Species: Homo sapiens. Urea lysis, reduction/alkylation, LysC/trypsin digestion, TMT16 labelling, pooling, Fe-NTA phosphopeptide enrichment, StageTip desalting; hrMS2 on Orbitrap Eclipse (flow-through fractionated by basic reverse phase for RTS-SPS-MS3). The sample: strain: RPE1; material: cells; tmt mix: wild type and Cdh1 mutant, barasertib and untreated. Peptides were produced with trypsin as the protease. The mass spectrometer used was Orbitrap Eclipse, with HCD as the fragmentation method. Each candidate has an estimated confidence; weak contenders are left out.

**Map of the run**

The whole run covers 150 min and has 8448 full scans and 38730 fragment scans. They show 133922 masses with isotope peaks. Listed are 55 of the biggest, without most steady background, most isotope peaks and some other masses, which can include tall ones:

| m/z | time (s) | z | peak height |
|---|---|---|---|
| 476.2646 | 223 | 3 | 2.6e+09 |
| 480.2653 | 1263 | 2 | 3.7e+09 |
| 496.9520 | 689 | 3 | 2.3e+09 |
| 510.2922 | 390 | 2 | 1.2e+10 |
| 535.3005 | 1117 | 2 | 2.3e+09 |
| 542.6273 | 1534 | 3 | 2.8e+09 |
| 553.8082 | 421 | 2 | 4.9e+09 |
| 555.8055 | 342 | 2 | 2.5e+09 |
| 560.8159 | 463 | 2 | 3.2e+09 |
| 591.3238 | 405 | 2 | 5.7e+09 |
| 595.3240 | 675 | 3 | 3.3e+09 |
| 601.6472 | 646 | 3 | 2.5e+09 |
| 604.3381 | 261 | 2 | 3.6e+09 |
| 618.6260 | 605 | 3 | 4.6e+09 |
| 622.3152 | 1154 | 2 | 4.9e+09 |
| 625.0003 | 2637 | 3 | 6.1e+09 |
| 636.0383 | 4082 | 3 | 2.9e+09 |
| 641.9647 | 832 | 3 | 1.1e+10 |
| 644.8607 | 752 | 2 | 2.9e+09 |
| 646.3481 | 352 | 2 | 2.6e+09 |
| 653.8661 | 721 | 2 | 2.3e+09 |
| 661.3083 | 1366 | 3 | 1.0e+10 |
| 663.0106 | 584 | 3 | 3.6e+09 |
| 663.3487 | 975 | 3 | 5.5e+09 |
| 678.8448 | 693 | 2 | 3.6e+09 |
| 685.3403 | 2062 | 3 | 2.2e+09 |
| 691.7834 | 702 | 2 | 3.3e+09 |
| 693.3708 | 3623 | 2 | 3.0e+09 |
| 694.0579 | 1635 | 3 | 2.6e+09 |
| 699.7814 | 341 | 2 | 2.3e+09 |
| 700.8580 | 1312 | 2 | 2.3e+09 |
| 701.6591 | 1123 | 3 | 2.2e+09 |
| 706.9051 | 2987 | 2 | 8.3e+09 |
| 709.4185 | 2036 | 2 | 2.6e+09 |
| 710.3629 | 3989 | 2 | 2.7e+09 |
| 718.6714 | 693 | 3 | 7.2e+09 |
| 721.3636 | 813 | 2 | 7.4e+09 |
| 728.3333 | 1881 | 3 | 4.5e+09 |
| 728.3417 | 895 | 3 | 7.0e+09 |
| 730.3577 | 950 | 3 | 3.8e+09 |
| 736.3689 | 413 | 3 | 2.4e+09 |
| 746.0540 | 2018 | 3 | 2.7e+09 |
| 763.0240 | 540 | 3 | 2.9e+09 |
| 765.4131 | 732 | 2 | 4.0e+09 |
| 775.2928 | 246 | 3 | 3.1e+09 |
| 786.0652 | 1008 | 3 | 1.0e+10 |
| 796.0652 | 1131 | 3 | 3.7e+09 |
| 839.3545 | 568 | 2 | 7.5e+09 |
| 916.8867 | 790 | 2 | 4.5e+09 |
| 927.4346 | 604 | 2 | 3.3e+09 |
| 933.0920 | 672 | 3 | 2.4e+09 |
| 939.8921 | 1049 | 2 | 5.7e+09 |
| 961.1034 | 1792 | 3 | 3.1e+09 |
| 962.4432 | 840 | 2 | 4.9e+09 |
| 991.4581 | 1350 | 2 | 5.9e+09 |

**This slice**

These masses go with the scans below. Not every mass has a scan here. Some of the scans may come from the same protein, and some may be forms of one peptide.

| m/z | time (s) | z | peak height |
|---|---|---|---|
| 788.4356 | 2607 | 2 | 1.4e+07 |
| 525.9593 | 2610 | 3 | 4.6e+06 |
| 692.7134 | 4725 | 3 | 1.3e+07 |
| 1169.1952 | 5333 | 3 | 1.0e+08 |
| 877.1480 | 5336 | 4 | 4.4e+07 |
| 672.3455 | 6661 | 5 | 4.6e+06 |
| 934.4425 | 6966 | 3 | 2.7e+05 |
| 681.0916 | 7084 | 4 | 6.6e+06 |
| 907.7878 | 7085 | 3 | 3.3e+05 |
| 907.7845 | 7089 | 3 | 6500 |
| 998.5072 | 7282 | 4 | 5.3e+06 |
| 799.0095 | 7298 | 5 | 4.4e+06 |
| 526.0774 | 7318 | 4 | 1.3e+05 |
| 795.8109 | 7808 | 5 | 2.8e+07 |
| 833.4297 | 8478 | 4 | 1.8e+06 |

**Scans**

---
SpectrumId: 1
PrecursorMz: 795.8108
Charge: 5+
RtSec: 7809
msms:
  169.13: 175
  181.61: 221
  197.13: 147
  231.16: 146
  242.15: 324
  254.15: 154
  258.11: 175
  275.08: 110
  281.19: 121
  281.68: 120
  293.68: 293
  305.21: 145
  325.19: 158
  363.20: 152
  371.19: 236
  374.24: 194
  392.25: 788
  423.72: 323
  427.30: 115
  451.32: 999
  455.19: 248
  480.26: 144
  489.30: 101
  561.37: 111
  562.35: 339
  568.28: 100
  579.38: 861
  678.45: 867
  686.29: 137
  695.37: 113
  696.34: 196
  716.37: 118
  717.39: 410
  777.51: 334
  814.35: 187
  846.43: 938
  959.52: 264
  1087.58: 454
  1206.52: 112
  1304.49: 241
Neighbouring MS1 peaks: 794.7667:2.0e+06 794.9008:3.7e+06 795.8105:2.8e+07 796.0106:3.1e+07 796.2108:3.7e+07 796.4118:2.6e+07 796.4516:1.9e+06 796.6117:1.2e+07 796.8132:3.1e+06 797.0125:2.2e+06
Ranked matches:
1. (tmtpro)-SPPMELQPPVS(ph)PQQSEC(cam)NPVGALQELVVQK(tmtpro) (0.75)
2. (tmtpro)-SPPMELQPPVSPQQS(ph)EC(cam)NPVGALQELVVQK(tmtpro) (0.15)
Protein: RISC-loading complex subunit TARBP2 (TARBP2, Q15633)
Fragment annotation (top candidate): 169.13 [int. PV-CO] | 197.13 [int. PV] | 242.15 [int. LQ] | 254.15 [int. PVG] | 258.11 [int. QE] | 275.08 [int. C(cam)N] | 281.68 [y2-NH3 2+] | 305.21 [cleaved tag] | 325.19 [int. PVGA] | 371.19 [int. ELQ] | 392.25 [b1] | 451.32 [y1] | 455.19 [int. PPME] | 489.30 [b2] | 561.37 [y2-H2O] | 562.35 [y2-NH3] | 568.28 [int. PPMEL] | 579.38 [y2] | 678.45 [y3] | 686.29 [int. PPVS(ph)PQ] | 696.34 [int. PPMELQ] | 717.39 [b4] | 777.51 [y4] | 846.43 [b5] | 959.52 [b6] | 1087.58 [b7]

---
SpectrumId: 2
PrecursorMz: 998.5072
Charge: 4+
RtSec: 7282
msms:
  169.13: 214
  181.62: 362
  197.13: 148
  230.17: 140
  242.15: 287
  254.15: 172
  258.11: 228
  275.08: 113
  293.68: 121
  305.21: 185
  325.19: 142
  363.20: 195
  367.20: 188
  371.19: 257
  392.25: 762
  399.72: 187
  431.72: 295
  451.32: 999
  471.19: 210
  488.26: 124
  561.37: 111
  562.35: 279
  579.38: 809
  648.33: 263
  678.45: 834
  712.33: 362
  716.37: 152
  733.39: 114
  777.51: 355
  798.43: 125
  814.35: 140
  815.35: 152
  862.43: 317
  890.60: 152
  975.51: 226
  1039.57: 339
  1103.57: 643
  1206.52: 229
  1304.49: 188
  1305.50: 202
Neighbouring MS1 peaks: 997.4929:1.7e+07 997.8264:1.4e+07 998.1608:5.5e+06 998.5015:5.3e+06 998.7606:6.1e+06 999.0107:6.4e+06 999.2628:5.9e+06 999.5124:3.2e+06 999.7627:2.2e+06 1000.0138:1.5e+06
Ranked matches:
1. (tmtpro)-SPPM(ox)ELQPPVS(ph)PQQSEC(cam)NPVGALQELVVQK(tmtpro) (0.75)
2. (tmtpro)-SPPM(ox)ELQPPVSPQQS(ph)EC(cam)NPVGALQELVVQK(tmtpro) (0.15)
Protein: RISC-loading complex subunit TARBP2 (TARBP2, Q15633)
Fragment annotation (top candidate): 169.13 [int. PV-CO] | 197.13 [int. PV] | 242.15 [int. LQ] | 254.15 [int. PVG] | 258.11 [int. QE] | 275.08 [int. C(cam)N] | 305.21 [cleaved tag] | 325.19 [int. PVGA] | 371.19 [int. ELQ] | 392.25 [b1] | 451.32 [y1] | 471.19 [int. PPM(ox)E] | 561.37 [y2-H2O] | 562.35 [y2-NH3] | 579.38 [y2] | 678.45 [y3] | 712.33 [int. PPM(ox)ELQ] | 733.39 [b4] | 777.51 [y4] | 798.43 [b5-CH4SO] | 862.43 [b5] | 890.60 [y5] | 975.51 [b6] | 1039.57 [b7-CH4SO] | 1103.57 [b7]

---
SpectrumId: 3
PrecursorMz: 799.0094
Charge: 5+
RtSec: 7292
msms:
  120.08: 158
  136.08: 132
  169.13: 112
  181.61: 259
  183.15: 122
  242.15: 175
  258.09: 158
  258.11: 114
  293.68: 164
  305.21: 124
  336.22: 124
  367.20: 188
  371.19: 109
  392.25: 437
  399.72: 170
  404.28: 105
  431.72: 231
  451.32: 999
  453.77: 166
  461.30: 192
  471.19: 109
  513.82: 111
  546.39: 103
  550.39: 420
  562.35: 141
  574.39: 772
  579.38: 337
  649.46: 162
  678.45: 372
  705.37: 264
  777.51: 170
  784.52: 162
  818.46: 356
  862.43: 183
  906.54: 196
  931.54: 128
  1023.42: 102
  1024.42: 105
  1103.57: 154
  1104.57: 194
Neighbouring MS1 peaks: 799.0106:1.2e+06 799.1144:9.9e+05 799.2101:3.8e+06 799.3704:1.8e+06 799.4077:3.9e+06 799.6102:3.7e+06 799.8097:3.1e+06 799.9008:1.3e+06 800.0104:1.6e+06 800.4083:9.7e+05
Ranked matches:
1. (tmtpro)-SPPM(ox)ELQPPVS(ph)PQQSEC(cam)NPVGALQELVVQK(tmtpro) (0.50)
2. (tmtpro)-SPPM(ox)ELQPPVSPQQS(ph)EC(cam)NPVGALQELVVQK(tmtpro) (0.10)
Protein: RISC-loading complex subunit TARBP2 (TARBP2, Q15633), if the peptide is right
Fragment annotation (top candidate): 242.15 [int. GAL] | 305.21 [cleaved tag] | 371.19 [int. ELQ] | 392.25 [b1] | 451.32 [y1] | 461.30 [a2] | 471.19 [int. PPM(ox)E] | 562.35 [y2-NH3] | 579.38 [y2] | 678.45 [y3] | 777.51 [y4] | 862.43 [b5] | 1103.57 [b7] | 1104.57 [b7 13C]

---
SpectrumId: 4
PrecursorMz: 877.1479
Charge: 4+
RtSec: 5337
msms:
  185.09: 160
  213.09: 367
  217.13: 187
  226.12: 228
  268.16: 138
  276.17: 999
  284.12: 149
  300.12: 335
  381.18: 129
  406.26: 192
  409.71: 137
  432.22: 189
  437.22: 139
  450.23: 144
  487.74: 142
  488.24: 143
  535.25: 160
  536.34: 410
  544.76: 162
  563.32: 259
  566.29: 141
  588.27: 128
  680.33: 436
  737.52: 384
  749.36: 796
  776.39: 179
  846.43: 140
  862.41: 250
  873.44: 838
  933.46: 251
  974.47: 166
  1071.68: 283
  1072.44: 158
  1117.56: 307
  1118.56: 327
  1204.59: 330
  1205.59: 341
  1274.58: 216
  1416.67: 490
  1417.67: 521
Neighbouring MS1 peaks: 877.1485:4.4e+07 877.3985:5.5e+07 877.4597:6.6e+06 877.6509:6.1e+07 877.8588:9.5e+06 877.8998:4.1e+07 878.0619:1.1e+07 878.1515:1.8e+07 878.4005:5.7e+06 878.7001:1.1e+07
Ranked matches:
1. (tmtpro)-TC(cam)NS(ph)PQNSTDSVSDIVPDSPFPGALGSDTR (0.90)
Protein: Ubiquitin carboxyl-terminal hydrolase 10 (USP10, Q14694)
Fragment annotation: 185.09 [int. SP] | 213.09 [int. PD] | 226.12 [int. PQ] | 276.17 [y2] | 300.12 [int. PDS] | 406.26 [b1] | 437.22 [y9 2+] | 535.25 [y5] | 566.29 [b2] | 680.33 [b3] | 749.36 [b4-H3PO4] | 776.39 [y8] | 873.44 [y9] | 974.47 [b6-H3PO4] | 1072.44 [b6] | 1117.56 [y11] | 1118.56 [y11 13C] | 1204.59 [y12] | 1205.59 [y12 13C] | 1416.67 [y14] | 1417.67 [y14 13C]

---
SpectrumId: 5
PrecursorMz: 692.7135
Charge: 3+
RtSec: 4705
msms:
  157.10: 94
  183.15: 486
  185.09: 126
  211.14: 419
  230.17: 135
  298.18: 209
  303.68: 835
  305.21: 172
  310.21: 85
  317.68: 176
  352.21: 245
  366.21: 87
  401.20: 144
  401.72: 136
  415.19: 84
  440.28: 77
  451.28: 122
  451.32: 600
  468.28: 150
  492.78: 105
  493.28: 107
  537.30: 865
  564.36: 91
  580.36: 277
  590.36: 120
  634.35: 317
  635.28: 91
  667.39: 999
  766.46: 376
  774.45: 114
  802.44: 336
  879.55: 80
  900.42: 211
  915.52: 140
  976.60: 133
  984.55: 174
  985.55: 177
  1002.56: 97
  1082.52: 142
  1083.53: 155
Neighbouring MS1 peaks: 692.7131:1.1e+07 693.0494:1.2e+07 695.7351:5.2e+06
Ranked matches:
1. (tmtpro)-YS(ph)PPAISPLVSEK(tmtpro) (0.99)
Protein: Ubiquitin carboxyl-terminal hydrolase 10 (USP10, Q14694)
Fragment annotation: 157.10 [int. SP-CO] | 183.15 [int. PL-CO] | 185.09 [int. SP] | 211.14 [int. PL] | 298.18 [int. ISP] | 305.21 [cleaved tag] | 310.21 [int. PLV] | 451.32 [y1] | 468.28 [b1] | 537.30 [b2-H3PO4] | 580.36 [y2] | 634.35 [b3-H3PO4] | 635.28 [b2] | 667.39 [y3] | 766.46 [y4] | 802.44 [b5-H3PO4] | 879.55 [y5] | 900.42 [b5] | 915.52 [b6-H3PO4] | 976.60 [y6] | 1002.56 [b7-H3PO4] | 1082.52 [b7-H2O] | 1083.53 [b7-H2O 13C]

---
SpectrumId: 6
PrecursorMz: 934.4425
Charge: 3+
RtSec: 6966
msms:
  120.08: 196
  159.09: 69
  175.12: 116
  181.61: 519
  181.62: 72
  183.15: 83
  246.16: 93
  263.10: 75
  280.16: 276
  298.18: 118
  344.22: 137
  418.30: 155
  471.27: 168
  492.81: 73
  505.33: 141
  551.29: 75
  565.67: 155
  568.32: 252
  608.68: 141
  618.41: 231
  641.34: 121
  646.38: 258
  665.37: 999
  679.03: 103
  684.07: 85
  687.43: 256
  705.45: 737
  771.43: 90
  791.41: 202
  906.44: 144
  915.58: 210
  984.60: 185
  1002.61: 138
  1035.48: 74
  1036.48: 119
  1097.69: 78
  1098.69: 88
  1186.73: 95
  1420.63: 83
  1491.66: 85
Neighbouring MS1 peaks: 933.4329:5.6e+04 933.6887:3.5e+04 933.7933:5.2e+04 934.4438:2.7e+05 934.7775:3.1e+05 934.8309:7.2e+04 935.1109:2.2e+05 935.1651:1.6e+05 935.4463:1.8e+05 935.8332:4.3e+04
Ranked matches:
1. (tmtpro)-LSLSPISLAES(ph)WEDGS(ph)PPPQAR (0.98)
Protein: Uncharacterized protein C1orf226 (C1orf226, A1L170)
Fragment annotation: 159.09 [immonium W] | 175.12 [y1] | 246.16 [y2] | 280.16 [int. LSP-H2O] | 298.18 [int. LSP] | 418.30 [b1] | 471.27 [y4] | 505.33 [b2] | 551.29 [y5-NH3] | 568.32 [y5] | 618.41 [b3] | 665.37 [y6] | 687.43 [b4-H2O] | 705.45 [b4] | 791.41 [y8-H3PO4] | 906.44 [y9-H3PO4] | 915.58 [b6] | 984.60 [b7-H2O] | 1002.61 [b7] | 1035.48 [y10-H3PO4] | 1097.69 [b8-H2O] | 1098.69 [b8-H2O 13C] | 1186.73 [b9]

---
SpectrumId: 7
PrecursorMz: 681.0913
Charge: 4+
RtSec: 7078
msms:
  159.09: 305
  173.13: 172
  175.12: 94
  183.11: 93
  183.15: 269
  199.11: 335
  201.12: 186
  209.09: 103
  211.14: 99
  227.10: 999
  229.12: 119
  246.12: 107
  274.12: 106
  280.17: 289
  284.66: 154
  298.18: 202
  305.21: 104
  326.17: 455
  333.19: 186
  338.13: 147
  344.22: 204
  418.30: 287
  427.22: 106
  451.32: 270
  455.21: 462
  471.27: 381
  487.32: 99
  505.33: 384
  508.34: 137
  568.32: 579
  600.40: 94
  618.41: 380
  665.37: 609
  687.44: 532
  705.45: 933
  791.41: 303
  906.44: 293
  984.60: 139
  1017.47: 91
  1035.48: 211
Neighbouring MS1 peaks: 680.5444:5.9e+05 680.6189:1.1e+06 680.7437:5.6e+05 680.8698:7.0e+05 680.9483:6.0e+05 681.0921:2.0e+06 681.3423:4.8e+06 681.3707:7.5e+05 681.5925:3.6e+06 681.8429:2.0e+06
Against scan 6, the neutral mass is about 79.97 Da lighter. Shared peaks include scan 6's b1, b2, b3, b4, y1, y4, y5 and y6.
Ranked matches:
1. (tmtpro)-LSLSPISLAESWEDGS(ph)PPPQAR (0.98)
Protein: Uncharacterized protein C1orf226 (C1orf226, A1L170)
Fragment annotation: 159.09 [immonium W] | 173.13 [int. SL-CO] | 175.12 [y1] | 183.11 [int. SL-H2O] | 183.15 [int. PI-CO] | 201.12 [int. SL] | 211.14 [int. PI] | 246.12 [int. SW-CO] | 274.12 [int. SW] | 280.17 [int. LSP-H2O] | 284.66 [y5 2+] | 298.18 [int. LSP] | 305.21 [cleaved tag] | 333.19 [y6 2+] | 418.30 [b1] | 471.27 [y4] | 487.32 [b2-H2O] | 505.33 [b2] | 568.32 [y5] | 600.40 [b3-H2O] | 618.41 [b3] | 665.37 [y6] | 687.44 [b4-H2O] | 705.45 [b4] | 791.41 [y8-H3PO4] | 906.44 [y9-H3PO4] | 984.60 [b7-H2O] | 1035.48 [y10-H3PO4]

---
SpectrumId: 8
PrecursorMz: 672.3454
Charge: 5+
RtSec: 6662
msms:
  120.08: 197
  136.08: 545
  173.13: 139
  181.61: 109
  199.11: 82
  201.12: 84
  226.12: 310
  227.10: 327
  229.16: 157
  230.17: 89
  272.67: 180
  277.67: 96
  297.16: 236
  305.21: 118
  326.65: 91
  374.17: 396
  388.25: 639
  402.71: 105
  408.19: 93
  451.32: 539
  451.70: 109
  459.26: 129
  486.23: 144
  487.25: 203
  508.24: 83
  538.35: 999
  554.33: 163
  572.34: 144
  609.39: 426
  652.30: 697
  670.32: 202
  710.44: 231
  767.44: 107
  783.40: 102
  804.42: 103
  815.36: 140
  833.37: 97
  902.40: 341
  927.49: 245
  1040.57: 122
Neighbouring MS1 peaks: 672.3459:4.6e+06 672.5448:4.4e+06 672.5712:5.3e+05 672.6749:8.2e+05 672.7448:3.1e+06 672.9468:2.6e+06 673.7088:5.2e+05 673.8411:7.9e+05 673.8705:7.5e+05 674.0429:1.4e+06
Ranked matches:
1. (tmtpro)-T(ph)PSYSISSTLNPQAPEFILGC(cam)TASK(tmtpro) (0.90)
Protein: Ubiquitin carboxyl-terminal hydrolase 10 (USP10, Q14694)
Fragment annotation: 120.08 [immonium F] | 136.08 [immonium Y] | 173.13 [int. SI-CO] | 199.11 [int. PE-CO] | 201.12 [int. SI] | 226.12 [int. PQ] | 227.10 [int. PE] | 297.16 [int. PQA] | 305.21 [cleaved tag] | 374.17 [int. PEF] | 451.32 [y1] | 486.23 [b1] | 487.25 [int. PEFI] | 538.35 [y2] | 572.34 [b3-H3PO4] | 609.39 [y3] | 652.30 [b3-H2O] | 670.32 [b3] | 710.44 [y4] | 815.36 [b4-H2O] | 833.37 [b4] | 902.40 [b5-H2O] | 927.49 [y6] | 1040.57 [y7]

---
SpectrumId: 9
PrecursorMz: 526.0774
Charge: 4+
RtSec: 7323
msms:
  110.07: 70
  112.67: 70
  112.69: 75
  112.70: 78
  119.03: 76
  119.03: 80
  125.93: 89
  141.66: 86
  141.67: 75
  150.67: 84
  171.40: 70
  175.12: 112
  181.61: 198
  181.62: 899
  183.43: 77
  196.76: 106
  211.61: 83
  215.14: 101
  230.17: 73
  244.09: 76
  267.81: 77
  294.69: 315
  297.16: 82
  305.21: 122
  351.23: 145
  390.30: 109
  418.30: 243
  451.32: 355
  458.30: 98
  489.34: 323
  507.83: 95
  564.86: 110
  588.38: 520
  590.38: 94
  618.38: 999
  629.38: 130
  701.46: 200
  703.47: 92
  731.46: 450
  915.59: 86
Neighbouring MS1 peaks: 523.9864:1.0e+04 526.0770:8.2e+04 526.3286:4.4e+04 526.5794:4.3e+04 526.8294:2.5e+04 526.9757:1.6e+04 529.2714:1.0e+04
Ranked matches:
1. (tmtpro)-IAELLENVTLIHK(tmtpro) (0.99)
Protein: Ubiquitin carboxyl-terminal hydrolase 10 (USP10, Q14694)
Fragment annotation: 110.07 [immonium H] | 215.14 [int. TL] | 244.09 [int. EN] | 294.69 [y2 2+] | 305.21 [cleaved tag] | 351.23 [y3 2+] | 390.30 [a1] | 418.30 [b1] | 451.32 [y1] | 458.30 [y5 2+] | 489.34 [b2] | 507.83 [y6 2+] | 564.86 [y7 2+] | 588.38 [y2] | 590.38 [a3] | 618.38 [b3] | 629.38 [y8 2+] | 701.46 [y3] | 703.47 [a4] | 731.46 [b4] | 915.59 [y5]

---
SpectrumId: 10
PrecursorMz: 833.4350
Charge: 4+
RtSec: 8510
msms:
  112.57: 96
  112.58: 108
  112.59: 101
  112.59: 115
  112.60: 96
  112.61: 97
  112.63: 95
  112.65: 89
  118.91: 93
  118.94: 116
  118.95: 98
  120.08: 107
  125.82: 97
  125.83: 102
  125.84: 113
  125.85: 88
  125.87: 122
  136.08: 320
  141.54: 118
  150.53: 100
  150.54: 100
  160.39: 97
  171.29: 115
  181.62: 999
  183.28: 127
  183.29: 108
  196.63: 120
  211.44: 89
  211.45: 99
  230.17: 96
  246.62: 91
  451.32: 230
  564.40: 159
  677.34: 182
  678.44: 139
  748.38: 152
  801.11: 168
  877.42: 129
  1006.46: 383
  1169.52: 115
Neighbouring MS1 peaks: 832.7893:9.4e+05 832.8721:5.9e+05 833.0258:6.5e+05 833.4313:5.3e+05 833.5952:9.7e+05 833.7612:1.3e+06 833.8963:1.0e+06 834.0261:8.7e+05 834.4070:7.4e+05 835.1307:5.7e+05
Ranked matches:
1. (tmtpro)-QEDAEEYLGFILNGLHEEM(ox)LNLK(tmtpro) selected as M+1 (0.80)
2. (tmtpro)-QEDAEEYLGFILN(deam)GLHEEM(ox)LNLK(tmtpro) (0.10)
Protein: Ubiquitin carboxyl-terminal hydrolase 10 (USP10, Q14694)
Fragment annotation (top candidate): 120.08 [immonium F] | 136.08 [immonium Y] | 451.32 [y1] | 564.40 [y2] | 677.34 [b3] | 678.44 [y3] | 748.38 [b4] | 877.42 [b5] | 1006.46 [b6] | 1169.52 [b7]

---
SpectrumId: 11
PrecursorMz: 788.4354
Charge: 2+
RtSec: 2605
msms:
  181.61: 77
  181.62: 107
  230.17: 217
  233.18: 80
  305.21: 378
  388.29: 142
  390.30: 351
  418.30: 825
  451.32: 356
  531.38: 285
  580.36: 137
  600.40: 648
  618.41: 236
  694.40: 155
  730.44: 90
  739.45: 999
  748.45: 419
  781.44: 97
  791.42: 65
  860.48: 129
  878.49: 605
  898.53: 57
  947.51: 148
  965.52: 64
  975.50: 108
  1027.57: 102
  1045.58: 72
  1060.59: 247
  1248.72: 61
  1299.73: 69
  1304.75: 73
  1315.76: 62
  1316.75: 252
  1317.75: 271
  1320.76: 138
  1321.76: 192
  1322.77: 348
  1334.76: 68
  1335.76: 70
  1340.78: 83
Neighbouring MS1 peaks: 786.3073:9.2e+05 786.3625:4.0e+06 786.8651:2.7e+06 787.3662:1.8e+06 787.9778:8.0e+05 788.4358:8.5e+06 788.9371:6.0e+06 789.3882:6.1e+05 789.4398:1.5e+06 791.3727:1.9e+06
Ranked matches:
1. (tmtpro)-LLS(ph)PSNEK(tmtpro) (0.98)
Protein: Ubiquitin carboxyl-terminal hydrolase 10 (USP10, Q14694)
Fragment annotation: 305.21 [cleaved tag] | 390.30 [a1] | 418.30 [b1] | 451.32 [y1] | 531.38 [b2] | 580.36 [y2] | 600.40 [b3-H3PO4] | 694.40 [y3] | 739.45 [prec-H3PO4 2+] | 781.44 [y4] | 860.48 [y5-H2O] | 878.49 [y5] | 898.53 [b6-H3PO4] | 947.51 [y6-H3PO4] | 1027.57 [b7-H3PO4] | 1060.59 [y7-H3PO4]

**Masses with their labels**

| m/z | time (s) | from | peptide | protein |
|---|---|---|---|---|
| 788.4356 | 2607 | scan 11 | (tmtpro)-LLS(ph)PSNEK(tmtpro) | USP10 |
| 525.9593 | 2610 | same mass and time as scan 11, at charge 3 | (tmtpro)-LLS(ph)PSNEK(tmtpro) | USP10 |
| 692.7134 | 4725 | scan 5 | (tmtpro)-YS(ph)PPAISPLVSEK(tmtpro) | USP10 |
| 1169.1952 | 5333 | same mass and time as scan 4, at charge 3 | (tmtpro)-TC(cam)NS(ph)PQNSTDSVSDIVPDSPFPGALGSDTR | USP10 |
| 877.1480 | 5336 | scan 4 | (tmtpro)-TC(cam)NS(ph)PQNSTDSVSDIVPDSPFPGALGSDTR | USP10 |
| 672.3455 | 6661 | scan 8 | (tmtpro)-T(ph)PSYSISSTLNPQAPEFILGC(cam)TASK(tmtpro) | USP10 |
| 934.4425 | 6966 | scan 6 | (tmtpro)-LSLSPISLAES(ph)WEDGS(ph)PPPQAR | C1orf226 |
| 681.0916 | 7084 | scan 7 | (tmtpro)-LSLSPISLAESWEDGS(ph)PPPQAR | C1orf226 |
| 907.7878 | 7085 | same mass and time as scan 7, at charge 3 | (tmtpro)-LSLSPISLAESWEDGS(ph)PPPQAR | C1orf226 |
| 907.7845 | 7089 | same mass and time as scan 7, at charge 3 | (tmtpro)-LSLSPISLAESWEDGS(ph)PPPQAR | C1orf226 |
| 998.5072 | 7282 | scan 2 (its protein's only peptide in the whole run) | (tmtpro)-SPPM(ox)ELQPPVS(ph)PQQSEC(cam)NPVGALQELVVQK(tmtpro) (site uncertain) | TARBP2 (rests on one peptide) |
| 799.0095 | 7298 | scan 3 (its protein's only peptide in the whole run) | (tmtpro)-SPPM(ox)ELQPPVS(ph)PQQSEC(cam)NPVGALQELVVQK(tmtpro) (uncertain) | TARBP2, if the peptide is right (rests on one peptide) |
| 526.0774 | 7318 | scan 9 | (tmtpro)-IAELLENVTLIHK(tmtpro) | USP10 |
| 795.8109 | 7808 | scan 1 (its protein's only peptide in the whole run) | (tmtpro)-SPPMELQPPVS(ph)PQQSEC(cam)NPVGALQELVVQK(tmtpro) (site uncertain) | TARBP2 (rests on one peptide) |
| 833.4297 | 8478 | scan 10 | (tmtpro)-QEDAEEYLGFILNGLHEEM(ox)LNLK(tmtpro) selected as M+1 (uncertain) | USP10 |

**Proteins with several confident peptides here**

- Scans 4, 5, 8, 9, 10 and 11: 6 peptides of Ubiquitin carboxyl-terminal hydrolase 10 (USP10, Q14694). These scans cover residues 74-98, 208-237, 364-376, 396-408, 521-543 and 545-552 of its 798 residues.